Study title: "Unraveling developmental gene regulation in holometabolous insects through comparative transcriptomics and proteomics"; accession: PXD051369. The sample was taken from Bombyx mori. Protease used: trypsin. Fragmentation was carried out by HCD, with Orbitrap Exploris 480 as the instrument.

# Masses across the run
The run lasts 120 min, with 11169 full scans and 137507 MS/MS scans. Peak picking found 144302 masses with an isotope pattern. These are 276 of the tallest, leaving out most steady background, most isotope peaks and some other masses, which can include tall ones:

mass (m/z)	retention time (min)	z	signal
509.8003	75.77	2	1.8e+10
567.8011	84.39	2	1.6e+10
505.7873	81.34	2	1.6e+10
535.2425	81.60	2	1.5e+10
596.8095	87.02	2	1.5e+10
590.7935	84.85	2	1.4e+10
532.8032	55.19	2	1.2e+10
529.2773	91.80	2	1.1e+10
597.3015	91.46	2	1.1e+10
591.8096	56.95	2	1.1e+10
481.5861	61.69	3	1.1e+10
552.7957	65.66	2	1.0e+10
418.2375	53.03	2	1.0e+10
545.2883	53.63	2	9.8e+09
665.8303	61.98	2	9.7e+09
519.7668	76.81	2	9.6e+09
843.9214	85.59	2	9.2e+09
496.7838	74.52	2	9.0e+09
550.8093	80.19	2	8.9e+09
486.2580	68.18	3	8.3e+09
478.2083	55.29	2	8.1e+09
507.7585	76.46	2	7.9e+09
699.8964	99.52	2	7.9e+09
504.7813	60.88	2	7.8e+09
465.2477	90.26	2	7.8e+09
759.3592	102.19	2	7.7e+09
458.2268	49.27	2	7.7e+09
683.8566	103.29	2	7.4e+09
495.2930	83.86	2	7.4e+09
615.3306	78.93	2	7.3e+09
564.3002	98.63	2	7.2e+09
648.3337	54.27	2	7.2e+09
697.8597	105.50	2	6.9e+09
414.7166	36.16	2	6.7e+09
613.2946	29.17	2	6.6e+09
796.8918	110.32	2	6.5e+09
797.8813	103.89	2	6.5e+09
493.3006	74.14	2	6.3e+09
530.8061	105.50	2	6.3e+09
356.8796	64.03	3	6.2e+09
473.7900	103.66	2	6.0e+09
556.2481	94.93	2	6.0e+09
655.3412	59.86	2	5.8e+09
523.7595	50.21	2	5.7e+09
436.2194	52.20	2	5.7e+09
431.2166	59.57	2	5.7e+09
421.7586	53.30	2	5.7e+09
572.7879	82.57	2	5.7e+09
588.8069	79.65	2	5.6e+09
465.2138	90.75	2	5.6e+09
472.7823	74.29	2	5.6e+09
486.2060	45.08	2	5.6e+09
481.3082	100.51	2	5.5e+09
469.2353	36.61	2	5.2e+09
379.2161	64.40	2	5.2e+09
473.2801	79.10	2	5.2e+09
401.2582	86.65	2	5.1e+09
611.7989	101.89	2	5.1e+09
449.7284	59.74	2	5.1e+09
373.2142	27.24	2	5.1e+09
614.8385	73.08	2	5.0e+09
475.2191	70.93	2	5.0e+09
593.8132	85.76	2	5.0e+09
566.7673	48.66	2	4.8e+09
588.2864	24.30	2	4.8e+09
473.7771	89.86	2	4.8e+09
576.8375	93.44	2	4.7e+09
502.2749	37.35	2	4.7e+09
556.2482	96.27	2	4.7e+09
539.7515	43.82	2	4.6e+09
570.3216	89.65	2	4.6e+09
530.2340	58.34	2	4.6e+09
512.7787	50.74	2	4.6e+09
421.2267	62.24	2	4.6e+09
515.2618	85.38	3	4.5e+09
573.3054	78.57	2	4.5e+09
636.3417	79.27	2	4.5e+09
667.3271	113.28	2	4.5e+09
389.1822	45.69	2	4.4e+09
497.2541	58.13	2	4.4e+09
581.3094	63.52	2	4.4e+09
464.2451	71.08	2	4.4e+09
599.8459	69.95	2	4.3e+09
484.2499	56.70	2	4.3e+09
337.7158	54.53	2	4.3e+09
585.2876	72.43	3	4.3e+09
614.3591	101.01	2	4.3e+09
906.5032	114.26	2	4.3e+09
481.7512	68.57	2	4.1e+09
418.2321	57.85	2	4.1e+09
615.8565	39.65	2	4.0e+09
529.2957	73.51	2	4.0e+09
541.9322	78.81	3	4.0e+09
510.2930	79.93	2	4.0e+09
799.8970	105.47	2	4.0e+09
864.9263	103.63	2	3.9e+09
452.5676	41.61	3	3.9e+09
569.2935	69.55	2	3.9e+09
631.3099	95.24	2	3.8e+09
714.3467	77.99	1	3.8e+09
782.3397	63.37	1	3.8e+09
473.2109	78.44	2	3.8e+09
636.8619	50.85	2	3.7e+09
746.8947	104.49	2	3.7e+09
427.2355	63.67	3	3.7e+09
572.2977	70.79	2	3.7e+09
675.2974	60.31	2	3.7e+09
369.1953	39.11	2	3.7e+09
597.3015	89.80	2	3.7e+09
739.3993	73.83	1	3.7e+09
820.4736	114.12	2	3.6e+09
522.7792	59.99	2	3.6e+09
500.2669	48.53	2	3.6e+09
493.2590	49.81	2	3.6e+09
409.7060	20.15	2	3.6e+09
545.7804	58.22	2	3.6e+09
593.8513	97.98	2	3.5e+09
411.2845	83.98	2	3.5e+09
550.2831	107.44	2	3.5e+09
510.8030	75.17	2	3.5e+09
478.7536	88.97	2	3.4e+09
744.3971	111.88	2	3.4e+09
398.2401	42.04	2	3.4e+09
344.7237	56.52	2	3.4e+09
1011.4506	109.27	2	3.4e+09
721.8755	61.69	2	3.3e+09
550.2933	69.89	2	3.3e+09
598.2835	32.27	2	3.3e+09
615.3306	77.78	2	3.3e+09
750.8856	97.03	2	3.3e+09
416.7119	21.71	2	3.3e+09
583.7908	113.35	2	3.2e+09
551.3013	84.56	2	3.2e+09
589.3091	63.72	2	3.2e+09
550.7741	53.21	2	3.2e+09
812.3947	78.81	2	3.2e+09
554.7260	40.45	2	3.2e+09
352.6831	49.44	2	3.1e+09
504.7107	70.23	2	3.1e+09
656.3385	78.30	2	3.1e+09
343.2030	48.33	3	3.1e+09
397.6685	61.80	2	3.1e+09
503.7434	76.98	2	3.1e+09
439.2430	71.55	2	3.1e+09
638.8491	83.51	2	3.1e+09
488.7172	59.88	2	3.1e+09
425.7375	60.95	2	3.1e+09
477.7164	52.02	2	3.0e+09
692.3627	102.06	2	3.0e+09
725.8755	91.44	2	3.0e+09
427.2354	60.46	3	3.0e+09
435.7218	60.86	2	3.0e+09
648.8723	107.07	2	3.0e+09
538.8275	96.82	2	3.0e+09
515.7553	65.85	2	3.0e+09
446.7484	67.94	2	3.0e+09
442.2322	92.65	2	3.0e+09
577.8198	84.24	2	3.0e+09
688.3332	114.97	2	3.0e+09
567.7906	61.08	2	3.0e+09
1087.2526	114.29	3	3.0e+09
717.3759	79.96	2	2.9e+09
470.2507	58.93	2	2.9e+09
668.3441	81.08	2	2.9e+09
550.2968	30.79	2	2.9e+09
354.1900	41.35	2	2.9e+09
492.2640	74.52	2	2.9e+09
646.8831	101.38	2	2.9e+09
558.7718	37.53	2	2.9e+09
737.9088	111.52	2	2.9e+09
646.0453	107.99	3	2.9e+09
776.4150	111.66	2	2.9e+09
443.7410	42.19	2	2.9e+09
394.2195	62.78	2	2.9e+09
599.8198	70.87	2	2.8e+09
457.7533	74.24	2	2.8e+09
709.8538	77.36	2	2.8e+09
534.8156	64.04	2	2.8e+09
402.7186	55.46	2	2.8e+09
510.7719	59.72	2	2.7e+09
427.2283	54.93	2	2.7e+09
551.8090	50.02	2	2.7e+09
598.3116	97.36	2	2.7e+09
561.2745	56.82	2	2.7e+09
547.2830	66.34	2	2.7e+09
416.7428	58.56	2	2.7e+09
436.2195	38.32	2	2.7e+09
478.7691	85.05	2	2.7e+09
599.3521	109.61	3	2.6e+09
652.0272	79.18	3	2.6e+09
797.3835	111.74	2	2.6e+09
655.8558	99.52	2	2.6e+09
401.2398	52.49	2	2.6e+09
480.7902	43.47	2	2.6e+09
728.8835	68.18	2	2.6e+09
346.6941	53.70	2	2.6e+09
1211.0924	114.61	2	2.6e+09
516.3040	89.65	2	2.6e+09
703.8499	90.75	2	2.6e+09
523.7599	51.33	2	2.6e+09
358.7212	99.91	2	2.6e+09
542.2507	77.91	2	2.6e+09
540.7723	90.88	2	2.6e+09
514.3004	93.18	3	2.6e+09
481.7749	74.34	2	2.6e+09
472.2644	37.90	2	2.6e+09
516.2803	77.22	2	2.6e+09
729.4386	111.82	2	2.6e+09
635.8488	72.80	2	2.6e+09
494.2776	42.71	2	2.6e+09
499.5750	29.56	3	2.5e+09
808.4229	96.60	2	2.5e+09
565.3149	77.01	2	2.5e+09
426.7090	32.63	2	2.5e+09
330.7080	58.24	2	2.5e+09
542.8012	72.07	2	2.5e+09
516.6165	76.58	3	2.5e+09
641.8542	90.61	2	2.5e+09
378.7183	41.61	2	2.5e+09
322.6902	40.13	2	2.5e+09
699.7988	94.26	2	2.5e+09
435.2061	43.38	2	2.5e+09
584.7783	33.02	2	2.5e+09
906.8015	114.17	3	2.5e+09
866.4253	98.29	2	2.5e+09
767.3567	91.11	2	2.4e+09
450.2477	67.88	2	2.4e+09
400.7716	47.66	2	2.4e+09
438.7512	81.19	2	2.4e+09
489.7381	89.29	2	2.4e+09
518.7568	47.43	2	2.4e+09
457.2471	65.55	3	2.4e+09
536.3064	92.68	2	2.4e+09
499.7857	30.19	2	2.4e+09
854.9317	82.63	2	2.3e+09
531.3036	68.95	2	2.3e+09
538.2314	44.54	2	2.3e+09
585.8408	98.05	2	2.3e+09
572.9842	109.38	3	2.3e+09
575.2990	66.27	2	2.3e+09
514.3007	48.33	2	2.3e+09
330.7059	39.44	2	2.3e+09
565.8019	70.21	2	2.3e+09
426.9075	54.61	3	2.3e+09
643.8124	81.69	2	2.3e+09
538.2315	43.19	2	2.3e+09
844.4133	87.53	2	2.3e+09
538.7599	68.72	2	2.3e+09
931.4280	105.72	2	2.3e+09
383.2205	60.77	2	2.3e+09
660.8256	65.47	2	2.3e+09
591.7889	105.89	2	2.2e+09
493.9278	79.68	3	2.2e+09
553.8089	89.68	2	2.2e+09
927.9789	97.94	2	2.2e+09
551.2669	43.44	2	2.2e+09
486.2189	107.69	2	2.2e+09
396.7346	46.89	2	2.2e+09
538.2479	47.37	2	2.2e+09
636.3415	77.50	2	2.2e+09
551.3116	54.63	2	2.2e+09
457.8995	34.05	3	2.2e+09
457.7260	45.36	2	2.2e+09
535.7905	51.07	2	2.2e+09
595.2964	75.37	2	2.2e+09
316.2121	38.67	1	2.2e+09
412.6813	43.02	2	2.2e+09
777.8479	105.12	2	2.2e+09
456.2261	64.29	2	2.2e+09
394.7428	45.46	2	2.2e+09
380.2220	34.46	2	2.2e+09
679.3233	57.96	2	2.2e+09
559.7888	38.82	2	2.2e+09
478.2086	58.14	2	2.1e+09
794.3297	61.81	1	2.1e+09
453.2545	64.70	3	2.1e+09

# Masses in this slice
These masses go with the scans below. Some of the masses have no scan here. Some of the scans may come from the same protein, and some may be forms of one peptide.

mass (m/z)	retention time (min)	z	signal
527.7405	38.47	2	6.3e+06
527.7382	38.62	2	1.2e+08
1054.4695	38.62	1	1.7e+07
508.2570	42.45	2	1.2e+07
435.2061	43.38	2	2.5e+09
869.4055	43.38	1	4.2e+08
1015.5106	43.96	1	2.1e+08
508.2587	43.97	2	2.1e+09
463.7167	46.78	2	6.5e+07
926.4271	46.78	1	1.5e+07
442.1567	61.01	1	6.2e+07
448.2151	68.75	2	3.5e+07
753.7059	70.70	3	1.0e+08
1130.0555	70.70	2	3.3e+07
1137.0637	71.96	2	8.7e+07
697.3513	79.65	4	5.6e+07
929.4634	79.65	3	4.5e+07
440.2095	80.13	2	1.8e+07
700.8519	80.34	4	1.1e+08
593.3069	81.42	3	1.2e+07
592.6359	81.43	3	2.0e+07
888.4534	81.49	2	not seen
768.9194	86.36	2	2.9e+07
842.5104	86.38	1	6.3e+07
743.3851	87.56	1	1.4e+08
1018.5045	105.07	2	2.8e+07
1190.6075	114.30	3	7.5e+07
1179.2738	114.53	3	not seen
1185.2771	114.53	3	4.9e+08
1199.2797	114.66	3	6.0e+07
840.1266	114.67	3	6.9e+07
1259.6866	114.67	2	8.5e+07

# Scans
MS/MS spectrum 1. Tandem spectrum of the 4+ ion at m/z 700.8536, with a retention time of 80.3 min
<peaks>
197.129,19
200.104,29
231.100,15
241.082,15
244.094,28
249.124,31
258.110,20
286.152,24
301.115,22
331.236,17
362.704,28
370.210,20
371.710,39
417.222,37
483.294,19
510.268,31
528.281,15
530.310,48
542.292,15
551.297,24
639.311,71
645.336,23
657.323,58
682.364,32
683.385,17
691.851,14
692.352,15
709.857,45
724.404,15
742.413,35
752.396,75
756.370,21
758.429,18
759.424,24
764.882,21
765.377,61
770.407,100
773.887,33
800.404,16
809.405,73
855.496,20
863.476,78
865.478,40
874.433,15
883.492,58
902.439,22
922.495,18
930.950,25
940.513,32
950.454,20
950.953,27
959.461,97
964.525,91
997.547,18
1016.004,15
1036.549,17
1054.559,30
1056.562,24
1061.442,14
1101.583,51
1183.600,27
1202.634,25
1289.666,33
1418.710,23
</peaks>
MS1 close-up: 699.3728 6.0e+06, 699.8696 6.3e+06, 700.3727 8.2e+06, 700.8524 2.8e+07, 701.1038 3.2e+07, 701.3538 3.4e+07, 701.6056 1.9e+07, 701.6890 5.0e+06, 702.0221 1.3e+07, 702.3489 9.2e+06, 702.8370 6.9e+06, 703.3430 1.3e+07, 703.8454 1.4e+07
Fragment ions: none
Candidate sequences: unidentified

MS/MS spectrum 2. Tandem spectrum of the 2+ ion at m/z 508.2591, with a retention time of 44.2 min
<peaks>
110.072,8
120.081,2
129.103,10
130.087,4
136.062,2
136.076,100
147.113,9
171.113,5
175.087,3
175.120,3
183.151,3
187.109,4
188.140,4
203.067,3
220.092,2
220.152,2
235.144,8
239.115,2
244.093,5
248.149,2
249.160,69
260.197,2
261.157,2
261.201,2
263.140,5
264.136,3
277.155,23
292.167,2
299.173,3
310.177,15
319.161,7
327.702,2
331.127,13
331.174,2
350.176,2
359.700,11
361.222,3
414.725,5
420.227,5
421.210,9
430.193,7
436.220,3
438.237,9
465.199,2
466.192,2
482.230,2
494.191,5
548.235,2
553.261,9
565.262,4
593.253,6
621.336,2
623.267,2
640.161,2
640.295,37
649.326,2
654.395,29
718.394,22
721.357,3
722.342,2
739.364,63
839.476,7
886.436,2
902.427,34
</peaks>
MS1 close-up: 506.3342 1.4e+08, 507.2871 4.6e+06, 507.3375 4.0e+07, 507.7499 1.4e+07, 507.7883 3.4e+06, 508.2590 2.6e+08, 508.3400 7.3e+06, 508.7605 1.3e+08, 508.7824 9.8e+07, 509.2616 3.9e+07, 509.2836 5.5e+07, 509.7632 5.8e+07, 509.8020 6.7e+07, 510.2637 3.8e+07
Fragment ions: 129.10 = y1-H2O, 130.09 = y1-NH3, 136.08 = immonium Y, 147.11 = y1, 187.11 = VS internal, 203.07 = SD internal, 235.14 = YV-CO internal, 244.09 = DQ internal, 249.16 = a2, 263.14 = YV internal, 277.16 = b2, 292.17 = y2-H2O, 310.18 = y2, 331.13 = SDQ internal, 420.23 = y3-H2O, 421.21 = y3-NH3, 430.19 = VSDQ internal, 438.24 = y3, 465.20 = YVSD internal, 494.19 = SDQY internal, 553.26 = y4, 623.27 = y5-NH3, 640.30 = y5, 721.36 = y6-H2O, 722.34 = y6-NH3, 739.36 = y6, 902.43 = y7
Candidate sequences:
#1 IYVSDQYK: 0.99

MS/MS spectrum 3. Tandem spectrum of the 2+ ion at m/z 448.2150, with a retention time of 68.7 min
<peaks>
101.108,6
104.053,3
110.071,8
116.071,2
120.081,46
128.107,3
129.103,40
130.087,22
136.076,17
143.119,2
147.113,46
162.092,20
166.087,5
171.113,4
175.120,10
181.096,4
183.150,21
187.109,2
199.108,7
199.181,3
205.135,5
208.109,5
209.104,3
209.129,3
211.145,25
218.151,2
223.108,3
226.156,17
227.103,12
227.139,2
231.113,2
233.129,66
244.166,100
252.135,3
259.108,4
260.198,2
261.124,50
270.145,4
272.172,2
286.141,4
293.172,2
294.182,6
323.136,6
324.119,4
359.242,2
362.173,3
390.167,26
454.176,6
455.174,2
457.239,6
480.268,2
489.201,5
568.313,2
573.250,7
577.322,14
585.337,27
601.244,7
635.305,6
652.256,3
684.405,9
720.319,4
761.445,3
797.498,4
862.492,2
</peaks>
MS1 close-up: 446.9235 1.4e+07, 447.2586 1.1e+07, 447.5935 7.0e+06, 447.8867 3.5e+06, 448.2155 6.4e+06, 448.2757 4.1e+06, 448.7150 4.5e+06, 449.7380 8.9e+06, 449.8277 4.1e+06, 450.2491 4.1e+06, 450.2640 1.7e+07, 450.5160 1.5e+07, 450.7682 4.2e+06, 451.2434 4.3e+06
Fragment ions: 101.11 = immonium K, 120.08 = immonium F, 129.10 = y1-H2O, 130.09 = y1-NH3, 136.08 = immonium Y, 147.11 = y1, 162.09 = a1, 226.16 = y2-H2O, 227.14 = y2-NH3, 233.13 = a2, 244.17 = y2, 261.12 = b2, 362.17 = a3, 390.17 = b3, 489.20 = EFDP internal, 635.31 = y5, 652.26 = b5
Candidate sequences:
#1 [Delta:H(2)C(2)]-YAEFDPK: 0.90

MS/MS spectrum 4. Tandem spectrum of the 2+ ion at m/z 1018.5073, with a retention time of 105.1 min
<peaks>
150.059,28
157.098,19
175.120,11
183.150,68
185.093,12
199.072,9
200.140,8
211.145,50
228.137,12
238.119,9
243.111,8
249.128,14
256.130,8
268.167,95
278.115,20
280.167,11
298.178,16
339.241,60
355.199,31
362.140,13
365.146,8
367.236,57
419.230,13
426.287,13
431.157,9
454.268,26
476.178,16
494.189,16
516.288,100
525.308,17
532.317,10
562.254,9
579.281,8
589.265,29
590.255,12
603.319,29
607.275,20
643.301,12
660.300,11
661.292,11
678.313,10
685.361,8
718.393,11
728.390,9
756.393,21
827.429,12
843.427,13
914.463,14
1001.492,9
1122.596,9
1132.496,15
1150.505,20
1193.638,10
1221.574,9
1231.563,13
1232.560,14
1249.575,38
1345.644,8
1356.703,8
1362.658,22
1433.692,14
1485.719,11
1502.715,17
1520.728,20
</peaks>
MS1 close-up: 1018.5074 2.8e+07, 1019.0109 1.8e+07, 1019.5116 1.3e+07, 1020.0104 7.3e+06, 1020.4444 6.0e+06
Fragment ions: 150.06 = y1, 157.10 = GV internal, 183.15 = PL-CO internal, 185.09 = SP internal, 199.07 = b2-H2O, 200.14 = NL-CO internal, 211.15 = PL internal, 228.14 = NL internal, 238.12 = ASP-H2O internal, 249.13 = y2, 256.13 = ASP internal, 268.17 = PLG internal, 278.12 = YN internal, 280.17 = SPL-H2O internal, 298.18 = SPL internal, 355.20 = SPLG internal, 362.14 = b3-H2O, 365.15 = SYN internal, 367.24 = PLGV internal, 419.23 = y4, 476.18 = b4-H2O, 494.19 = b4, 516.29 = y5, 579.28 = a5, 589.27 = b5-H2O, 603.32 = y6, 607.28 = b5, 660.30 = b6-H2O, 661.29 = b6-NH3, 678.31 = b6, 1132.50 = b10-H2O, 1150.51 = b10, 1221.57 = a11, 1231.56 = b11-H2O, 1232.56 = b11-H2O 13C, 1249.58 = b11, 1362.66 = b12, 1433.69 = b13, 1502.72 = b14-H2O, 1520.73 = b14
Candidate sequences:
#1 ESYNLADDKNVIASPLGVM: 0.99

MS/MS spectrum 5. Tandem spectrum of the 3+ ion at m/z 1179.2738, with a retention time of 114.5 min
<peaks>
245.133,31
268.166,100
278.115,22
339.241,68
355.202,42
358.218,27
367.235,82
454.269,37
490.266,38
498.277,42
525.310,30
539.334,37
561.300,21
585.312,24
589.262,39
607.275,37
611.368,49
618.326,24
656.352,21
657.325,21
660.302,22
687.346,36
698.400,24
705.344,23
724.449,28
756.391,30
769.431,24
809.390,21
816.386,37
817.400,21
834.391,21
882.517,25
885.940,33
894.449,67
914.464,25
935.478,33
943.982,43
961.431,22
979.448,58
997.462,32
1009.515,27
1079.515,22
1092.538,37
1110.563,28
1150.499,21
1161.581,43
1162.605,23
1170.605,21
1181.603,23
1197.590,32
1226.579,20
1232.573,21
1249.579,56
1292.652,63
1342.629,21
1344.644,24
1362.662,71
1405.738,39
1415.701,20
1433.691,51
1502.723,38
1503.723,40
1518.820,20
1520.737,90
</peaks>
Fragment ions: none
Candidate sequences: no confident match

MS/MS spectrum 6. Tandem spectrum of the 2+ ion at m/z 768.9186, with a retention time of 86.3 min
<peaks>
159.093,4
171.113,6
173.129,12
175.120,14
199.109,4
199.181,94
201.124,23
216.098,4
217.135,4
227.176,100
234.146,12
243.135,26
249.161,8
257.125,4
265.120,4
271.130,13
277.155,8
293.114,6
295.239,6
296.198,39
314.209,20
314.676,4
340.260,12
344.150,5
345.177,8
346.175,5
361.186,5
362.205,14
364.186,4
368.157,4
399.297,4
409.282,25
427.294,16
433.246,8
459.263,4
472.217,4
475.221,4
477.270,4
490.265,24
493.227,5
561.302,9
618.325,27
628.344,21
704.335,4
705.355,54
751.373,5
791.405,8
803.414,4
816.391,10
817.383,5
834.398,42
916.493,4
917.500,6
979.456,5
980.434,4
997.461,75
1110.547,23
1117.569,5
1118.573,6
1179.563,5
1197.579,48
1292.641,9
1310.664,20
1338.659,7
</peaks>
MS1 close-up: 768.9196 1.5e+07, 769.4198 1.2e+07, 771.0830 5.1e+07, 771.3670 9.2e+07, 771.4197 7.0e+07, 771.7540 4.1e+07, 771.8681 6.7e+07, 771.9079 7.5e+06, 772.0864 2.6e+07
Fragment ions: 173.13 = LS-CO internal, 199.18 = a2, 201.12 = LS internal, 216.10 = QS internal, 227.18 = b2, 234.15 = y2, 249.16 = LY-CO internal, 257.13 = GAQ internal, 265.12 = YE-CO internal, 277.16 = LY internal, 293.11 = YE internal, 296.20 = LLS-H2O internal, 314.21 = LLS internal, 340.26 = b3, 345.18 = y3-NH3, 346.18 = SLY-H2O internal, 362.21 = y3, 364.19 = SLY internal, 399.30 = a4, 409.28 = b4-H2O, 427.29 = b4, 433.25 = y4, 477.27 = LSLY internal, 490.27 = y5, 561.30 = y6, 618.33 = y7, 705.36 = y8, 816.39 = y9-H2O, 834.40 = y9, 979.46 = y10-H2O, 980.43 = y10-NH3, 997.46 = y10, 1110.55 = y11, 1179.56 = y12-H2O, 1197.58 = y12, 1310.66 = y13
Candidate sequences:
#1 LLLSLYESGAGAQSK: 0.99

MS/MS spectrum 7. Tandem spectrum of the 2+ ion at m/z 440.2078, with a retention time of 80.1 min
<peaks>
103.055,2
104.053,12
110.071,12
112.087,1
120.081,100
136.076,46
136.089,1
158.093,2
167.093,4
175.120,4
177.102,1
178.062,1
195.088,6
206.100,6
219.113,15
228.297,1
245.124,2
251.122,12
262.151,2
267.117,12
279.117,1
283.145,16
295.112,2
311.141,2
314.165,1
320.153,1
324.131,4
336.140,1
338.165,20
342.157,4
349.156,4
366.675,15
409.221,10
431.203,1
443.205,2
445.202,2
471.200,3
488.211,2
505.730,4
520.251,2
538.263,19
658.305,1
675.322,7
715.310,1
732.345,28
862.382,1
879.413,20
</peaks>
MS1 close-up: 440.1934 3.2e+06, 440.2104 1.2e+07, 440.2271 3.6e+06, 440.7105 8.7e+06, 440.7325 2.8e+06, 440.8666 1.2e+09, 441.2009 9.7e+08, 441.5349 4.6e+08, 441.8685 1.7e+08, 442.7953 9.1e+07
Fragment ions: 110.07 = immonium H, 112.09 = immonium R-NH3, 120.08 = immonium F, 158.09 = y1-NH3, 167.09 = GH-CO internal, 175.12 = y1, 177.10 = a2, 195.09 = GH internal, 245.12 = y2-NH3, 262.15 = y2, 314.17 = a3, 324.13 = GHE internal, 338.17 = y5++, 342.16 = b3, 366.68 = y6++, 409.22 = y3, 431.20 = precursor-H2O++, 443.21 = a4, 471.20 = b4, 520.25 = y4-H2O, 538.26 = y4, 675.32 = y5, 732.35 = y6, 879.41 = precursor
Candidate sequences:
#1 FGHEFSR: 0.99

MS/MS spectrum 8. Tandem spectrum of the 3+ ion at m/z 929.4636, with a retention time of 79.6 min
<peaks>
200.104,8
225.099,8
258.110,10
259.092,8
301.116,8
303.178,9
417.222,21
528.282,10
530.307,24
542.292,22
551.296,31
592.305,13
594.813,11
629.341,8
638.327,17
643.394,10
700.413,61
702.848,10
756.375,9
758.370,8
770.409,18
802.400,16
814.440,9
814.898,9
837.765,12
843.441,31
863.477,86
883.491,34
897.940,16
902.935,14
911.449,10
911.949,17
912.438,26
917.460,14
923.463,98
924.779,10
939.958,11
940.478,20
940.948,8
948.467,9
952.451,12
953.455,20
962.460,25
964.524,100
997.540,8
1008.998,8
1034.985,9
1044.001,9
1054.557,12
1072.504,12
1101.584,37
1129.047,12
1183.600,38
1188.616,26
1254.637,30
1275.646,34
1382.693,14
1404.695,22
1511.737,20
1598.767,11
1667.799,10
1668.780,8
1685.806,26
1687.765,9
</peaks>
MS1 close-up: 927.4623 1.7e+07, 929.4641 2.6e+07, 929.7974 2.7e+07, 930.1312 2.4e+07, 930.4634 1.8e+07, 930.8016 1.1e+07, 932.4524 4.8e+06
Fragment ions: 200.10 = AQ internal, 225.10 = SH internal, 258.11 = QE internal, 259.09 = b2, 301.12 = GGGE internal, 303.18 = y2, 417.22 = y3, 528.28 = b4, 530.31 = y4, 542.29 = y9-H2O++, 551.30 = y9++, 592.31 = b11++, 594.81 = y10++, 638.33 = y11++, 643.39 = y5, 700.41 = y6, 702.85 = y12++, 756.38 = b14++, 758.37 = y13-NH3++, 770.41 = b6, 802.40 = y14++, 843.44 = y23+++, 863.48 = y7, 883.49 = b7, 902.94 = b17-H2O++, 923.46 = precursor-H2O+++, 952.45 = y18++, 953.46 = b18-H2O++, 962.46 = b18++, 964.52 = y8, 997.54 = b9, 1009.00 = y19++, 1034.99 = b19-H2O++, 1044.00 = b19++, 1054.56 = b10, 1072.50 = b20++, 1101.58 = y9, 1129.05 = b21++, 1183.60 = b11, 1188.62 = y10, 1254.64 = b12, 1275.65 = y11, 1382.69 = b13, 1404.70 = y12, 1511.74 = b14, 1598.77 = b15, 1667.80 = b16-H2O, 1668.78 = b16-NH3, 1685.81 = b16
Candidate sequences:
#1 EEIREILGGGEAQESSHTYGLLNQR: 0.99

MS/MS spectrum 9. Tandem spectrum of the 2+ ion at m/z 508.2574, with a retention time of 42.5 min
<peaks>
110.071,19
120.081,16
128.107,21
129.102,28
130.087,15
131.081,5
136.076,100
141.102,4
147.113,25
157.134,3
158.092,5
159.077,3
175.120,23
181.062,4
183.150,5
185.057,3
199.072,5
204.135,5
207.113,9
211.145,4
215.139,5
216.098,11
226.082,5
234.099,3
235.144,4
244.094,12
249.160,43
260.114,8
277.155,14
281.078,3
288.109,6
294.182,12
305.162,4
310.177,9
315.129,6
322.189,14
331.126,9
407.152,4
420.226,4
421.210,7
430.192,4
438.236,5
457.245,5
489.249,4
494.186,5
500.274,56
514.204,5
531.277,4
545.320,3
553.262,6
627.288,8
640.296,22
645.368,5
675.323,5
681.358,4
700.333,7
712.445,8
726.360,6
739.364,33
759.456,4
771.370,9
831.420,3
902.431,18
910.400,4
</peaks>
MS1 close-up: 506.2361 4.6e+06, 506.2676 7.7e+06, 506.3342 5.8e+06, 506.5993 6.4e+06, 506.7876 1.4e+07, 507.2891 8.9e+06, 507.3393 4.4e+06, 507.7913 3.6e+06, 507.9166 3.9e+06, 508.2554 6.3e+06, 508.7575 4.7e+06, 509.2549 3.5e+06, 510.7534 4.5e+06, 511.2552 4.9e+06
The same precursor as scan 2, but 2 min earlier. The peaks in common include that scan's b2, y1, y2, y3, y4, y5, y6 and y7.
Fragment ions: 129.10 = y1-H2O, 130.09 = y1-NH3, 136.08 = immonium Y, 147.11 = y1, 216.10 = DQ-CO internal, 244.09 = DQ internal, 249.16 = a2, 277.16 = b2, 310.18 = y2, 331.13 = SDQ internal, 420.23 = y3-H2O, 421.21 = y3-NH3, 430.19 = VSDQ internal, 438.24 = y3, 494.19 = SDQY internal, 553.26 = y4, 640.30 = y5, 739.36 = y6, 902.43 = y7
Candidate sequences:
#1 IYVSDQYK: 0.99

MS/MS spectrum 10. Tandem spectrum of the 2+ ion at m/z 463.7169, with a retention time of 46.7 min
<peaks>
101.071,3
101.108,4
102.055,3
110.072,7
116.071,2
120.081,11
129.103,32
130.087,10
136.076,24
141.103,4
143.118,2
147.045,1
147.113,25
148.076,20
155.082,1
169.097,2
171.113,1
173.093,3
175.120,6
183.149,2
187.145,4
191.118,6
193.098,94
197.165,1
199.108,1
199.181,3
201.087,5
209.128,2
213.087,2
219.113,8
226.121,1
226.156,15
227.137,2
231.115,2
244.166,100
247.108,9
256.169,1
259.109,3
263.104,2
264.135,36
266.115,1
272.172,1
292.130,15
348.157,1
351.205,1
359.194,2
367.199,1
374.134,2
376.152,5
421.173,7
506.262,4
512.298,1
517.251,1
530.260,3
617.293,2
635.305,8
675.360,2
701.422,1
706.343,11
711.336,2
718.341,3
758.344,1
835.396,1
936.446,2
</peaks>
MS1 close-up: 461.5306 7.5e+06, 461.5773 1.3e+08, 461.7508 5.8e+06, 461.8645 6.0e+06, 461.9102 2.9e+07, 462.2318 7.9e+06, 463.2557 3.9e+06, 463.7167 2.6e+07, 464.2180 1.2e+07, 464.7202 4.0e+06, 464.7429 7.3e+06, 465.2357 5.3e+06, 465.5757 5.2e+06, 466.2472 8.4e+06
Compared with scan 3, the neutral mass is about 31.00 Da heavier. Recurring here: that scan's y1, y2 and y5. Moved by the same mass: scan 3's b2 to 292.13, b3 to 421.17.
Fragment ions: 101.11 = immonium K, 102.06 = immonium E, 120.08 = immonium F, 129.10 = y1-H2O, 130.09 = y1-NH3, 136.08 = immonium Y, 147.11 = y1, 173.09 = AE-CO internal, 193.10 = a1, 201.09 = AE internal, 213.09 = DP internal, 226.16 = y2-H2O, 227.14 = y2-NH3, 244.17 = y2, 263.10 = FD internal, 264.14 = a2, 292.13 = b2, 348.16 = AEF internal, 359.19 = y3, 421.17 = b3, 506.26 = y4, 617.29 = y5-H2O, 635.31 = y5, 706.34 = y6
Candidate sequences:
#1 [Carbamidomethyl]-YAEFDPK: 0.90

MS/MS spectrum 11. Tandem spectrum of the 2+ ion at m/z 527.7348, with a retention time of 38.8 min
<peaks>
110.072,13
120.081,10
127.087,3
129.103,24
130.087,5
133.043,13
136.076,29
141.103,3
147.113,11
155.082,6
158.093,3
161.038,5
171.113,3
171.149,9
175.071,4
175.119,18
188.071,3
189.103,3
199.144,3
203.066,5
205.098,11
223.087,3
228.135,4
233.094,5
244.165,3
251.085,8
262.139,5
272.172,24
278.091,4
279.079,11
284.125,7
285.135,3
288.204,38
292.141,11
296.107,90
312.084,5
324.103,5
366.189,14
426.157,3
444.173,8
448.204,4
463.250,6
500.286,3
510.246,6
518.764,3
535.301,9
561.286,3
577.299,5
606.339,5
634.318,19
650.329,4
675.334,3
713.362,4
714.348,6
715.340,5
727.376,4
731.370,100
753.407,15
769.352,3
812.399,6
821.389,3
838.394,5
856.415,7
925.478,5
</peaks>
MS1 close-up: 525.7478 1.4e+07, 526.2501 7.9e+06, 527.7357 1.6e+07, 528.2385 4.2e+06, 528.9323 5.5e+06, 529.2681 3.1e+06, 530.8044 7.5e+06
Fragment ions: 129.10 = y1-H2O, 130.09 = y1-NH3, 136.08 = immonium Y, 147.11 = y1, 262.14 = y2, 448.20 = y4, 561.29 = y5, 675.33 = y6, 838.39 = y7
Candidate sequences:
#1 ESYNLADDK: 0.90

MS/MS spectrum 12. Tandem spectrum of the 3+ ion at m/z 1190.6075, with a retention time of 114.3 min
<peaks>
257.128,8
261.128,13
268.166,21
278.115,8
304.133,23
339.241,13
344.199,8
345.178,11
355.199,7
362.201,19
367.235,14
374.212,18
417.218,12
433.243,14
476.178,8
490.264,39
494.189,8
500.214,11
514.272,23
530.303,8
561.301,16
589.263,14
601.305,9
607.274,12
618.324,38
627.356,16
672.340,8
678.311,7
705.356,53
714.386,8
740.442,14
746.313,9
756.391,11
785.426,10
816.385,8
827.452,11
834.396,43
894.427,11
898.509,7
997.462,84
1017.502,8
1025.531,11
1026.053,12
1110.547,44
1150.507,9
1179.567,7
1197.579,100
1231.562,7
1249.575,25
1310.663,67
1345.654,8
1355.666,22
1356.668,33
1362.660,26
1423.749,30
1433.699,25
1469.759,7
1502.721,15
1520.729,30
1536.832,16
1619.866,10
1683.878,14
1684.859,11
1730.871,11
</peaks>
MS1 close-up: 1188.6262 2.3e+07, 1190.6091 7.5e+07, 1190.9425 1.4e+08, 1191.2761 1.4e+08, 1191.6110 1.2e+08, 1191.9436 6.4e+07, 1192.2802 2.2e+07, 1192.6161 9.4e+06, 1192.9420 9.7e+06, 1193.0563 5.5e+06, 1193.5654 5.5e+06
Against scan 4, this peptide measures about 1533.80 Da heavier. Shared peaks include that scan's b4, b5, b6, b10, b11, b12, b13 and b14. Shifted by that mass: scan 4's y1 to 1683.88 (y16 here).
Fragment ions: 261.13 = M[Oxidation]L internal, 268.17 = PLG internal, 278.12 = YN internal, 304.13 = GVM[Oxidation] internal, 345.18 = y3-NH3, 355.20 = SPLG internal, 362.20 = y3, 367.24 = PLGV internal, 374.21 = M[Oxidation]LL internal, 417.22 = LGVM[Oxidation] internal, 433.24 = y4, 476.18 = b4-H2O, 490.26 = y5, 494.19 = b4, 514.27 = PLGVM[Oxidation] internal, 561.30 = y6, 589.26 = b5-H2O, 607.27 = b5, 618.32 = y7, 627.36 = PLGVM[Oxidation]L internal, 678.31 = b6, 705.36 = y8, 816.39 = y9-H2O, 834.40 = y9, 997.46 = y10, 1017.50 = b19++, 1110.55 = y11, 1150.51 = b10, 1179.57 = y12-H2O, 1197.58 = y12, 1231.56 = b11-H2O, 1249.58 = b11, 1310.66 = y13, 1362.66 = b12, 1423.75 = y14, 1433.70 = b13, 1502.72 = b14-H2O, 1520.73 = b14, 1536.83 = y15, 1619.87 = y16-CH4SO, 1683.88 = y16, 1730.87 = b16
Candidate sequences:
#1 ESYNLADDKNVIASPLGVM[Oxidation]LLLSLYESGAGAQSK: 0.99

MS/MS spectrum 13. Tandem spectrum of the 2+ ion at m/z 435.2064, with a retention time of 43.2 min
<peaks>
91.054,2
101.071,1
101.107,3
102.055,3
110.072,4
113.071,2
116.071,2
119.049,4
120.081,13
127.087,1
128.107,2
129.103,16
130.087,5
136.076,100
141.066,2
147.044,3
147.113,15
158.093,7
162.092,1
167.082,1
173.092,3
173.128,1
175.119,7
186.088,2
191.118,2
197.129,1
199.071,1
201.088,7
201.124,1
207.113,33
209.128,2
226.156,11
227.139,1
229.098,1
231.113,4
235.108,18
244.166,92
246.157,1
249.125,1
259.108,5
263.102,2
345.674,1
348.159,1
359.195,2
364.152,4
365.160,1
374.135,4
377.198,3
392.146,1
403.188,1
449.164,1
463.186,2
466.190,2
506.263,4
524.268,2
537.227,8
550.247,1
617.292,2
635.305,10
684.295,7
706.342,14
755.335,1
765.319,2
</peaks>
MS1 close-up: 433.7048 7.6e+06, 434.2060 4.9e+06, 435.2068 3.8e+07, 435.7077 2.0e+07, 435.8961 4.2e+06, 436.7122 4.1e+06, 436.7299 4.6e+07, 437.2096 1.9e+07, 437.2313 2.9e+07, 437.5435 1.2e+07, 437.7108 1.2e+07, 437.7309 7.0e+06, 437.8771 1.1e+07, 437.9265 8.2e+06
Relative to scan 10, the neutral mass is about 57.02 Da lighter. The peaks in common include scan 10's y1, y2, y3, y4, y5 and y6. Shifted by that mass: scan 10's b2 to 235.11, b3 to 364.15.
Fragment ions: 101.11 = immonium K, 102.06 = immonium E, 120.08 = immonium F, 129.10 = y1-H2O, 130.09 = y1-NH3, 136.08 = immonium Y, 147.11 = y1, 173.09 = AE-CO internal, 201.09 = AE internal, 207.11 = a2, 226.16 = y2-H2O, 227.14 = y2-NH3, 235.11 = b2, 244.17 = y2, 263.10 = FD internal, 348.16 = AEF internal, 359.20 = y3, 364.15 = b3, 374.14 = EFD-H2O internal, 392.15 = EFD internal, 463.19 = AEFD internal, 506.26 = y4, 617.29 = y5-H2O, 635.31 = y5, 706.34 = y6
Candidate sequences:
#1 YAEFDPK: 0.99

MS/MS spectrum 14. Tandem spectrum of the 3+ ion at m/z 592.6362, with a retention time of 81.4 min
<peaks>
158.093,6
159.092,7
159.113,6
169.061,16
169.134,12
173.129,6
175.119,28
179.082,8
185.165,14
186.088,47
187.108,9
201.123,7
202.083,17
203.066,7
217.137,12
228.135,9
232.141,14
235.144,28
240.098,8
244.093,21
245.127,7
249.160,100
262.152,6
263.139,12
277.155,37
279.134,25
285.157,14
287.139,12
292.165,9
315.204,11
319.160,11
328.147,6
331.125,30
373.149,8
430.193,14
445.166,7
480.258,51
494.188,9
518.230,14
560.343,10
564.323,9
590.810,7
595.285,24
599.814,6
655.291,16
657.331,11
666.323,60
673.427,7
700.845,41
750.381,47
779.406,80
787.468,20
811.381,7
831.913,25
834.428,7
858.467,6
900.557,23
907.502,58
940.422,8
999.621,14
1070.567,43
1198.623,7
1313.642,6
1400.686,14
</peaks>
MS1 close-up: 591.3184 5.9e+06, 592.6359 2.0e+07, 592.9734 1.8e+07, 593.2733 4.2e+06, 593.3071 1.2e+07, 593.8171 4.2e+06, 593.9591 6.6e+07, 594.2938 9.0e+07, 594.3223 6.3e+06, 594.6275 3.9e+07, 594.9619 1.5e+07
Compared with scan 2, the neutral mass is about 760.38 Da heavier. The peaks in common include scan 2's b2. Shifted by that mass: scan 2's y1 to 907.50 (y8 here), y2 to 1070.57 (y9 here), y3 to 1198.62 (y10 here), y4 to 1313.64 (y11 here), y5 to 1400.69 (y12 here).
Fragment ions: 158.09 = y1-NH3, 159.11 = VS-CO internal, 175.12 = y1, 187.11 = VS internal, 203.07 = SD internal, 235.14 = YV-CO internal, 244.09 = DQ internal, 245.13 = y2-NH3, 249.16 = a2, 262.15 = y2, 263.14 = YV internal, 277.16 = b2, 292.17 = YK internal, 331.13 = SDQ internal, 430.19 = VSDQ internal, 480.26 = y4, 494.19 = SDQY internal, 590.81 = y10-H2O++, 595.29 = y5, 599.81 = y10++, 657.33 = y11++, 666.32 = y6, 700.85 = y12++, 750.38 = y13++, 779.41 = y7, 831.91 = y14++, 907.50 = y8, 1070.57 = y9, 1198.62 = y10, 1313.64 = y11, 1400.69 = y12
Candidate sequences:
#1 IYVSDQYKLADAFSR: 0.99
Another precursor seems to contribute: GQVLNLTQALK, charge 2, m/z 592.85; its peaks: 186.09 = b2, 285.16 = b3, 560.34 = y5, 673.43 = y6, 787.47 = y7, 900.56 = y8, 999.62 = y9

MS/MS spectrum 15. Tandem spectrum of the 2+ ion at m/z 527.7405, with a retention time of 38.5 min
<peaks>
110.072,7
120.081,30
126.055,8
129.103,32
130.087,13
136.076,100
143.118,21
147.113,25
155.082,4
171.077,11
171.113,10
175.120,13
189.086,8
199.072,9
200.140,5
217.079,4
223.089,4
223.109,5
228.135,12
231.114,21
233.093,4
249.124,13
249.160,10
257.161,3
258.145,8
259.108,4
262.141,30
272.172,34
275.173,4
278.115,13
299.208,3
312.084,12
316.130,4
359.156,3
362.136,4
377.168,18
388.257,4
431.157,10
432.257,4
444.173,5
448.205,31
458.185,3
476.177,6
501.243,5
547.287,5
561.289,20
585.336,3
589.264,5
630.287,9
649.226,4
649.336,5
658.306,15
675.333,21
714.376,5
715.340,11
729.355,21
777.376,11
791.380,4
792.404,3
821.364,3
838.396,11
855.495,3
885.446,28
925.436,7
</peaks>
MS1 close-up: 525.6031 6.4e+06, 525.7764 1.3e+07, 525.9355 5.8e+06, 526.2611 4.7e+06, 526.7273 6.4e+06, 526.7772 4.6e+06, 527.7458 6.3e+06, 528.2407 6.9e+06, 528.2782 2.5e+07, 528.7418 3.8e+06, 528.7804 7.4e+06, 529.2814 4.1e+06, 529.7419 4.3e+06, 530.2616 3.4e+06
Same precursor as scan 11 and at about the same time. Shared peaks include scan 11's y1, y2, y4, y5, y6 and y7.
Fragment ions: 129.10 = y1-H2O, 130.09 = y1-NH3, 136.08 = immonium Y, 147.11 = y1, 189.09 = a2, 199.07 = b2-H2O, 262.14 = y2, 278.12 = YN internal, 359.16 = y3-H2O, 362.14 = b3-H2O, 377.17 = y3, 448.21 = y4, 476.18 = b4-H2O, 561.29 = y5, 589.26 = b5-H2O, 658.31 = y6-NH3, 675.33 = y6, 821.36 = y7-NH3, 838.40 = y7, 925.44 = y8
Candidate sequences:
#1 ESYNLADDK: 0.99
Another precursor seems to contribute: AVGVVENPDR, charge 2, m/z 528.28; its peaks: 171.11 = b2, 175.12 = y1, 228.14 = b3, 501.24 = y4, 630.29 = y5, 729.36 = y6, 885.45 = y8

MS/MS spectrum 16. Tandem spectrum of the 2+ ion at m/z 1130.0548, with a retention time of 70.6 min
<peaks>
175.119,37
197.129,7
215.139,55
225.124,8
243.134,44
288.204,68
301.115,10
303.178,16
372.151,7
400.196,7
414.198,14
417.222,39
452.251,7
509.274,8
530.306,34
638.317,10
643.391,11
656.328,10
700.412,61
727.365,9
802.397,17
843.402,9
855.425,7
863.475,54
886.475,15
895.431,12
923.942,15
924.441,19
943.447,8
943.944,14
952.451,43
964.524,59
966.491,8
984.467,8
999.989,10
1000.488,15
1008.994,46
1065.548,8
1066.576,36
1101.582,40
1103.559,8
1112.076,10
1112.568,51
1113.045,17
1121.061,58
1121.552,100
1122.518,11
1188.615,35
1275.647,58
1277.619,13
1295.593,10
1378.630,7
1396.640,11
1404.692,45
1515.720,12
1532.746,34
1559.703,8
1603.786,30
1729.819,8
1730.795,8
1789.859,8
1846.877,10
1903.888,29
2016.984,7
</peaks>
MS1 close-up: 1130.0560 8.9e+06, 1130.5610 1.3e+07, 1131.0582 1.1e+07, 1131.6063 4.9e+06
Compared with scan 8, this peptide measures about 527.27 Da lighter. Shared peaks include that scan's y8, y9, y10, y11, y12, y14++, y18++ and y19++. Moved by the same mass: that scan's b6 to 243.13 (b2 here), b11 to 656.33 (b7 here), b12 to 727.37 (b8 here), b13 to 855.43 (b9 here), b14 to 984.47 (b10 here).
Fragment ions: 175.12 = y1, 215.14 = a2, 225.12 = b2-H2O, 243.13 = b2, 301.12 = GGGE internal, 303.18 = y2, 400.20 = y3-NH3, 417.22 = y3, 452.25 = b5-H2O, 509.27 = b6-H2O, 530.31 = y4, 643.39 = y5, 656.33 = b7, 700.41 = y6, 727.37 = b8, 802.40 = y14++, 855.43 = b9, 863.48 = y7, 895.43 = y16++, 923.94 = y17++, 924.44 = y17++ 13C, 943.45 = y18-H2O++, 943.94 = y18-NH3++, 952.45 = y18++, 964.52 = y8, 984.47 = b10, 999.99 = y19-H2O++, 1000.49 = y19-NH3++, 1008.99 = y19++, 1101.58 = y9, 1121.06 = precursor-H2O++, 1121.55 = precursor-NH3++, 1188.62 = y10, 1275.65 = y11, 1295.59 = b13, 1378.63 = b14-H2O, 1396.64 = b14, 1404.69 = y12, 1515.72 = y13-NH3, 1532.75 = y13, 1559.70 = b15, 1603.79 = y14, 1729.82 = b17, 1789.86 = y16, 1846.88 = y17, 1903.89 = y18, 2016.98 = y19
Candidate sequences:
#1 EILGGGEAQESSHTYGLLNQR: 0.99

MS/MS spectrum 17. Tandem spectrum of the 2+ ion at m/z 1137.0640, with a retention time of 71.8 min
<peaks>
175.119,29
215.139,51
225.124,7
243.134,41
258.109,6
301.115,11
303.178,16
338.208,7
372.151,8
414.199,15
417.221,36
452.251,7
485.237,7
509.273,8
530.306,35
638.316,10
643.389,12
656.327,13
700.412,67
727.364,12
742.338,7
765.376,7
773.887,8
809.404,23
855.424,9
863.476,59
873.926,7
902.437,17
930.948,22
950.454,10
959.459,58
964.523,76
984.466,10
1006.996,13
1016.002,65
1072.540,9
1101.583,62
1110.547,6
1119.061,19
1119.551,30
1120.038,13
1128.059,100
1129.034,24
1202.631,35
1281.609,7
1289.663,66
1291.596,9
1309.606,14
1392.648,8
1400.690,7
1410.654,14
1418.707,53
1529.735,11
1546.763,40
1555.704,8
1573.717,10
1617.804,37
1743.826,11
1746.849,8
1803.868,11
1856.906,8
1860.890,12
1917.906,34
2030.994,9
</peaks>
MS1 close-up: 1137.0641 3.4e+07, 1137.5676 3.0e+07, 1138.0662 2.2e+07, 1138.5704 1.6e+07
Fragment ions: none
Candidate sequences: not identified

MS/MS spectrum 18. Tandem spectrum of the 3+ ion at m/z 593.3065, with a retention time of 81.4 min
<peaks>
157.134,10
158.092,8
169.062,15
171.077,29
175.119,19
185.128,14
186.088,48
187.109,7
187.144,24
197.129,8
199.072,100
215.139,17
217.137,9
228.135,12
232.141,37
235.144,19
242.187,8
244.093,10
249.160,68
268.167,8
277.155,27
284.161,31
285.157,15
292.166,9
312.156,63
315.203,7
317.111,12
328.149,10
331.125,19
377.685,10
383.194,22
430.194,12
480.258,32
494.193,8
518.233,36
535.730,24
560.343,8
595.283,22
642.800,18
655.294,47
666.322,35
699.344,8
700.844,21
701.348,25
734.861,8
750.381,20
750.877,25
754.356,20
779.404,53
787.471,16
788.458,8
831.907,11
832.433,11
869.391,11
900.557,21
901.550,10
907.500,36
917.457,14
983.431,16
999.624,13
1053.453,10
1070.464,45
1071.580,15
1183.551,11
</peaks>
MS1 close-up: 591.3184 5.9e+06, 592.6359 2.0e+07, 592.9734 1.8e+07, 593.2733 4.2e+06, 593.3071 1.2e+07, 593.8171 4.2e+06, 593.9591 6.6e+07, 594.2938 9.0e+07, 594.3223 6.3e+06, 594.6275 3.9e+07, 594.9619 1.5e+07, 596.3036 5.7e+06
Fragment ions: 158.09 = y1-NH3, 175.12 = y1, 249.16 = a2, 277.16 = b2, 331.13 = SDQ internal, 430.19 = VSDQ internal, 480.26 = y4, 595.28 = y5, 666.32 = y6, 700.84 = y12++, 701.35 = y12++ 13C, 750.38 = y13++, 750.88 = y13++ 13C, 779.40 = y7, 831.91 = y14++, 907.50 = y8
Candidate sequences:
#1 IYVSDQYKLADAFSR at M+2: 0.99

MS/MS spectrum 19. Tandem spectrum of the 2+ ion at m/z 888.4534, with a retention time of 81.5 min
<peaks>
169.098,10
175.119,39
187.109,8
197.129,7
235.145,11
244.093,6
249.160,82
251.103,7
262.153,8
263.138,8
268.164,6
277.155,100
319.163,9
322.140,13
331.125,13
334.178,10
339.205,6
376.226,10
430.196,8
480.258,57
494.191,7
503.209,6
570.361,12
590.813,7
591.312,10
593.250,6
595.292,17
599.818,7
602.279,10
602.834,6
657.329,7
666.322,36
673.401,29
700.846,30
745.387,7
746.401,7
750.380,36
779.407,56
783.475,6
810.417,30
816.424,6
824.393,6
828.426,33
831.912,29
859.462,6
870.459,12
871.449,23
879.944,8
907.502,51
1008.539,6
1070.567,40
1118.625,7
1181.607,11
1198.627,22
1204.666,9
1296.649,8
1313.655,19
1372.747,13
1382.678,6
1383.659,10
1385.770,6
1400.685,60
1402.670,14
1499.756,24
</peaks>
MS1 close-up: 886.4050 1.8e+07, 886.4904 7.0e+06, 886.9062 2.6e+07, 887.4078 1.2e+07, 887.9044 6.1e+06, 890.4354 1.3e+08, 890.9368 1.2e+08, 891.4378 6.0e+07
Same neutral mass as scan 14, at another charge and at about the same time. Recurring here: that scan's y10, y10++, y11, y11++, y12, y12++, y13++ and y14++.
Fragment ions: 169.10 = VS-H2O internal, 175.12 = y1, 187.11 = VS internal, 235.15 = YV-CO internal, 244.09 = DQ internal, 249.16 = a2, 262.15 = y2, 263.14 = YV internal, 277.16 = b2, 331.13 = SDQ internal, 376.23 = b3, 430.20 = VSDQ internal, 480.26 = y4, 494.19 = SDQY internal, 590.81 = y10-H2O++, 591.31 = b10++, 599.82 = y10++, 657.33 = y11++, 666.32 = y6, 700.85 = y12++, 750.38 = y13++, 779.41 = y7, 831.91 = y14++, 879.94 = precursor-NH3++, 907.50 = y8, 1070.57 = y9, 1198.63 = y10, 1296.65 = b11, 1313.66 = y11, 1382.68 = y12-H2O, 1383.66 = y12-NH3, 1400.69 = y12, 1499.76 = y13
Candidate sequences:
#1 IYVSDQYKLADAFSR: 0.99

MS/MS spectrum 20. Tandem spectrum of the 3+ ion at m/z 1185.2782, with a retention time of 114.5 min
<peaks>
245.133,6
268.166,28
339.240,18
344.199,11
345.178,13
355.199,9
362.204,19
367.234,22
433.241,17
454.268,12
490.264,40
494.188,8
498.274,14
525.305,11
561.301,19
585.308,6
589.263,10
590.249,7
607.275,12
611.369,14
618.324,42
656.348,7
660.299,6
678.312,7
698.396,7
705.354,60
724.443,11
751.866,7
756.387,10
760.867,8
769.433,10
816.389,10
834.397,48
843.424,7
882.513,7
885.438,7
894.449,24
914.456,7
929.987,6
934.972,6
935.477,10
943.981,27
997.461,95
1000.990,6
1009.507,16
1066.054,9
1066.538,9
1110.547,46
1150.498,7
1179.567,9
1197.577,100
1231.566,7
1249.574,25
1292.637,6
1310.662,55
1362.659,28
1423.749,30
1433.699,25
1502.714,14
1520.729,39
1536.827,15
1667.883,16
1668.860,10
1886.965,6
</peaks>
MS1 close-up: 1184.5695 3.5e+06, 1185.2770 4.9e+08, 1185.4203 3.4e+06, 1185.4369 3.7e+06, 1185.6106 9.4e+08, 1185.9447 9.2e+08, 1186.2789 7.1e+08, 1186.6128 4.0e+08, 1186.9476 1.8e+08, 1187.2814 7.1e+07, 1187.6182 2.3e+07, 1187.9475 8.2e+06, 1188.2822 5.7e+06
Relative to scan 12, the neutral mass is about 15.99 Da lighter. Recurring here: that scan's y8, y9, y10, y11, y12, y13, y14 and y15. Shifted by that mass, divided by the ion's charge: that scan's b19++ to 1009.51, y16 to 1667.88.
Fragment ions: 245.13 = ML internal, 268.17 = PLG internal, 344.20 = VML internal, 345.18 = y3-NH3, 355.20 = SPLG internal, 362.20 = y3, 367.23 = PLGV internal, 433.24 = y4, 490.26 = y5, 494.19 = b4, 498.27 = PLGVM internal, 561.30 = y6, 589.26 = b5-H2O, 590.25 = b5-NH3, 607.28 = b5, 618.32 = y7, 660.30 = b6-H2O, 678.31 = b6, 705.35 = y8, 751.87 = b14-H2O++, 760.87 = b14++, 816.39 = y9-H2O, 834.40 = y9, 885.44 = b17-H2O++, 894.45 = b17++, 934.97 = b18-H2O++, 935.48 = b18-NH3++, 943.98 = b18++, 997.46 = y10, 1000.99 = b19-NH3++, 1009.51 = b19++, 1066.05 = b20++, 1110.55 = y11, 1150.50 = b10, 1179.57 = y12-H2O, 1197.58 = y12, 1231.57 = b11-H2O, 1249.57 = b11, 1310.66 = y13, 1362.66 = b12, 1423.75 = y14, 1433.70 = b13, 1502.71 = b14-H2O, 1520.73 = b14, 1536.83 = y15, 1667.88 = y16, 1886.97 = b18
Candidate sequences:
#1 ESYNLADDKNVIASPLGVMLLLSLYESGAGAQSK: 0.99

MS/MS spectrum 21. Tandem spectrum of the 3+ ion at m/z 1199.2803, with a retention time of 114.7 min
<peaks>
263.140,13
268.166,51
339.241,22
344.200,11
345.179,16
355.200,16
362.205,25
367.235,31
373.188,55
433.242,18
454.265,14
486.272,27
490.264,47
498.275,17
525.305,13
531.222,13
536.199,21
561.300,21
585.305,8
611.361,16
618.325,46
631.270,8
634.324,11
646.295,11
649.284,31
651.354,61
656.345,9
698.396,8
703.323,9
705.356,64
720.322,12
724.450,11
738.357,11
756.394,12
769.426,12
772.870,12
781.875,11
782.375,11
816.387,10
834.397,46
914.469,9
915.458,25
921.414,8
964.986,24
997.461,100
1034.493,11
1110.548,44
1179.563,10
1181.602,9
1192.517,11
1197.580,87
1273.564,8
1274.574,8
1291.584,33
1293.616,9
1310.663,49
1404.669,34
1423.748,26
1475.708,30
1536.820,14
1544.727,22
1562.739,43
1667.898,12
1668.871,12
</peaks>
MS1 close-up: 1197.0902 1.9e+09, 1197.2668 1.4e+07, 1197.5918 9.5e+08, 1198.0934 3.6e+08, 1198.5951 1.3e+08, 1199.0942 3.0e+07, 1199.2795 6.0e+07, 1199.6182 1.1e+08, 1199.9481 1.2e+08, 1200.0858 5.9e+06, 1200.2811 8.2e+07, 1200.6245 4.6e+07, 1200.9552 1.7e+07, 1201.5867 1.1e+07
Fragment ions: 268.17 = PLG internal, 344.20 = VML internal, 345.18 = y3-NH3, 355.20 = SPLG internal, 362.21 = y3, 367.24 = PLGV internal, 433.24 = y4, 490.26 = y5, 498.28 = PLGVM internal, 531.22 = b9-NH3++, 536.20 = b4, 561.30 = y6, 611.36 = PLGVML internal, 618.33 = y7, 631.27 = b5-H2O, 646.30 = b11++, 649.28 = b5, 705.36 = y8, 720.32 = b6, 738.36 = b13++, 772.87 = b14-H2O++, 781.88 = b14++, 782.38 = b14++ 13C, 816.39 = y9-H2O, 834.40 = y9, 915.46 = b17++, 964.99 = b18++, 997.46 = y10, 1110.55 = y11, 1179.56 = y12-H2O, 1192.52 = b10, 1197.58 = y12, 1273.56 = b11-H2O, 1274.57 = b11-H2O 13C, 1291.58 = b11, 1310.66 = y13, 1404.67 = b12, 1423.75 = y14, 1475.71 = b13, 1536.82 = y15, 1544.73 = b14-H2O, 1562.74 = b14
Candidate sequences:
#1 [Acetyl]-ESYNLADDKNVIASPLGVMLLLSLYESGAGAQSK: 0.50

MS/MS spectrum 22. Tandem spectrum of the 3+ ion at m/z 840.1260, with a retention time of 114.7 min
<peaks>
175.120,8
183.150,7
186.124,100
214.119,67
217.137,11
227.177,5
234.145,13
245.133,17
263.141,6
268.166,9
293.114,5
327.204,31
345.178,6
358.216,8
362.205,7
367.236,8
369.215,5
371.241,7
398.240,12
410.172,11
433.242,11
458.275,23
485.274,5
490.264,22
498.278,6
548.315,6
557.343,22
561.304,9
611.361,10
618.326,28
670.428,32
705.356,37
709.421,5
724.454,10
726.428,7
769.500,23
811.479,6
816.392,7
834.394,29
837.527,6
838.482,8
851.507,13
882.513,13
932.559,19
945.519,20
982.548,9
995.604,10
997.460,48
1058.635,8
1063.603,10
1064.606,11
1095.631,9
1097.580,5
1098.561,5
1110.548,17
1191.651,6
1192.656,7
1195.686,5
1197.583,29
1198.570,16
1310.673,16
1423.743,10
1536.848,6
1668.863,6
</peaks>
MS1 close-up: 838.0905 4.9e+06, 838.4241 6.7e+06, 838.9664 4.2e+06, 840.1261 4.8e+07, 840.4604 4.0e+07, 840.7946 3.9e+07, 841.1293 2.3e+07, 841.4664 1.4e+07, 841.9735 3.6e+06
Compared with scan 6, this peptide measures about 981.53 Da heavier. Recurring here: scan 6's y6, y7, y8, y9, y10, y11, y12 and y13.
Fragment ions: 186.12 = a2, 214.12 = b2, 217.14 = ML-CO internal, 227.18 = LL internal, 234.15 = y2, 245.13 = ML internal, 268.17 = PLG internal, 293.11 = YE internal, 327.20 = b3, 345.18 = y3-NH3, 358.22 = MLL internal, 362.21 = y3, 367.24 = PLGV internal, 369.22 = IASP internal, 398.24 = b4, 433.24 = y4, 485.27 = b5, 490.26 = y5, 498.28 = PLGVM internal, 561.30 = y6, 611.36 = PLGVML internal, 618.33 = y7, 705.36 = y8, 816.39 = y9-H2O, 834.39 = y9, 851.51 = b9, 982.55 = b10, 997.46 = y10, 1095.63 = b11, 1110.55 = y11, 1197.58 = y12, 1310.67 = y13, 1423.74 = y14, 1536.85 = y15
Candidate sequences:
#1 NVIASPLGVMLLLSLYESGAGAQSK: 0.99

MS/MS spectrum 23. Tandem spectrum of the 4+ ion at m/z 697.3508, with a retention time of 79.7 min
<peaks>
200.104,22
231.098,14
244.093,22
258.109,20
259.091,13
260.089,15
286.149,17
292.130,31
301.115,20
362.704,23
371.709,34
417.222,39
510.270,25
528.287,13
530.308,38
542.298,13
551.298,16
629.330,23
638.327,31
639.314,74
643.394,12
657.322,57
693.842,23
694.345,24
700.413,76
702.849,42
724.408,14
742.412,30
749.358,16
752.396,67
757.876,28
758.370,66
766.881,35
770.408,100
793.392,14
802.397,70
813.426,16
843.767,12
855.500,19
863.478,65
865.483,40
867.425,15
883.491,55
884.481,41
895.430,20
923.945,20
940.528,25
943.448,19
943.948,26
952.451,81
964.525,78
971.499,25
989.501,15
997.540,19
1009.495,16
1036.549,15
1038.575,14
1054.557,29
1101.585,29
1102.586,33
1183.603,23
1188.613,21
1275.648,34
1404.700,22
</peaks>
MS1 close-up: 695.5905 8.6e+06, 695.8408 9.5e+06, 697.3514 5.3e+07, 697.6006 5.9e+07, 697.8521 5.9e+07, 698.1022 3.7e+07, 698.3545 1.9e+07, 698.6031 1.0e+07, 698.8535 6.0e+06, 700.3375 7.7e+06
The same neutral mass as scan 8, at another charge and at about the same time. Shared peaks include scan 8's y9++, y10, y11, y11++, y12, y12++, y14++ and y18++.
Fragment ions: 200.10 = AQ internal, 231.10 = a2, 244.09 = GGE internal, 258.11 = QE internal, 259.09 = b2, 286.15 = y2-NH3, 301.12 = GGGE internal, 417.22 = y3, 510.27 = b4-H2O, 530.31 = y4, 551.30 = y9++, 629.33 = y11-H2O++, 638.33 = y11++, 639.31 = b5-H2O, 643.39 = y5, 657.32 = b5, 693.84 = y12-H2O++, 694.35 = y12-NH3++, 700.41 = y6, 702.85 = y12++, 742.41 = a6, 752.40 = b6-H2O, 757.88 = y13-H2O++, 758.37 = y13-NH3++, 766.88 = y13++, 770.41 = b6, 793.39 = y14-H2O++, 802.40 = y14++, 855.50 = a7, 863.48 = y7, 865.48 = b7-H2O, 883.49 = b7, 895.43 = y16++, 923.95 = y17++, 943.45 = y18-H2O++, 943.95 = y18-NH3++, 952.45 = y18++, 964.53 = y8, 997.54 = b9, 1036.55 = b10-H2O, 1054.56 = b10, 1101.59 = y9, 1102.59 = y9 13C, 1183.60 = b11, 1188.61 = y10, 1275.65 = y11, 1404.70 = y12
Candidate sequences:
#1 EEIREILGGGEAQESSHTYGLLNQR: 0.99

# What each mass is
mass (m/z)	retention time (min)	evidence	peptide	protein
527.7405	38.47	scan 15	ESYNLADDK	Antichymotrypsin-1 (Q03383)
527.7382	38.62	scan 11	ESYNLADDK	Antichymotrypsin-1 (Q03383)
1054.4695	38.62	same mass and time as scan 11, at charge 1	ESYNLADDK	Antichymotrypsin-1 (Q03383)
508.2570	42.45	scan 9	IYVSDQYK	Antichymotrypsin-1 (Q03383)
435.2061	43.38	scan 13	YAEFDPK	Antichymotrypsin-1 (Q03383)
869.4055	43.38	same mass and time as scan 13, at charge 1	YAEFDPK	Antichymotrypsin-1 (Q03383)
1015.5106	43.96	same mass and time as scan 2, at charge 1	IYVSDQYK	Antichymotrypsin-1 (Q03383)
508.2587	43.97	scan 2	IYVSDQYK	Antichymotrypsin-1 (Q03383)
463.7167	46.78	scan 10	[Carbamidomethyl]-YAEFDPK	Antichymotrypsin-1 (Q03383)
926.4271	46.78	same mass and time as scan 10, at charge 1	[Carbamidomethyl]-YAEFDPK	Antichymotrypsin-1 (Q03383)
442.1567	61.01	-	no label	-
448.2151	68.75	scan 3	[Delta:H(2)C(2)]-YAEFDPK	Antichymotrypsin-1 (Q03383)
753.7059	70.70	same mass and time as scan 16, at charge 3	EILGGGEAQESSHTYGLLNQR	Antichymotrypsin-1 (Q03383)
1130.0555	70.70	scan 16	EILGGGEAQESSHTYGLLNQR	Antichymotrypsin-1 (Q03383)
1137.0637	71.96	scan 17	no label	-
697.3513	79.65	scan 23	EEIREILGGGEAQESSHTYGLLNQR	Antichymotrypsin-1 (Q03383)
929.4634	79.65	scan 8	EEIREILGGGEAQESSHTYGLLNQR	Antichymotrypsin-1 (Q03383)
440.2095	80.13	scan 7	FGHEFSR	Antichymotrypsin-1 (Q03383)
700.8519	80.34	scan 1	no label	-
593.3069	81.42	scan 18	IYVSDQYKLADAFSR at M+2	Antichymotrypsin-1 (Q03383)
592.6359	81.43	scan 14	IYVSDQYKLADAFSR	Antichymotrypsin-1 (Q03383)
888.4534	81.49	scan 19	IYVSDQYKLADAFSR	Antichymotrypsin-1 (Q03383)
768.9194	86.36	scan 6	LLLSLYESGAGAQSK	Antichymotrypsin-1 (Q03383)
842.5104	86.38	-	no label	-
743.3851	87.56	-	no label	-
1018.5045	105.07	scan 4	ESYNLADDKNVIASPLGVM	Antichymotrypsin-1 (Q03383)
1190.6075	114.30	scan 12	ESYNLADDKNVIASPLGVM[Oxidation]LLLSLYESGAGAQSK	Antichymotrypsin-1 (Q03383)
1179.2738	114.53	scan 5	no label	-
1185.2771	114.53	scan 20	ESYNLADDKNVIASPLGVMLLLSLYESGAGAQSK	Antichymotrypsin-1 (Q03383)
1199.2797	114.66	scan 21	[Acetyl]-ESYNLADDKNVIASPLGVMLLLSLYESGAGAQSK (only a guess)	Antichymotrypsin-1 (Q03383), if the peptide is right
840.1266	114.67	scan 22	NVIASPLGVMLLLSLYESGAGAQSK	Antichymotrypsin-1 (Q03383)
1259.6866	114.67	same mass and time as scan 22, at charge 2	NVIASPLGVMLLLSLYESGAGAQSK	Antichymotrypsin-1 (Q03383)

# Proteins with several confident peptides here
- Scans 2, 3, 4, 6, 7, 8, 9, 10, 11, 12, 13, 14, 15, 16, 18, 19, 20, 22 and 23: 11 peptides of Antichymotrypsin-1 (Q03383). These scans cover residues 20-26, 43-108 and 116-130 of its 400 residues. Scan 21 may belong here too.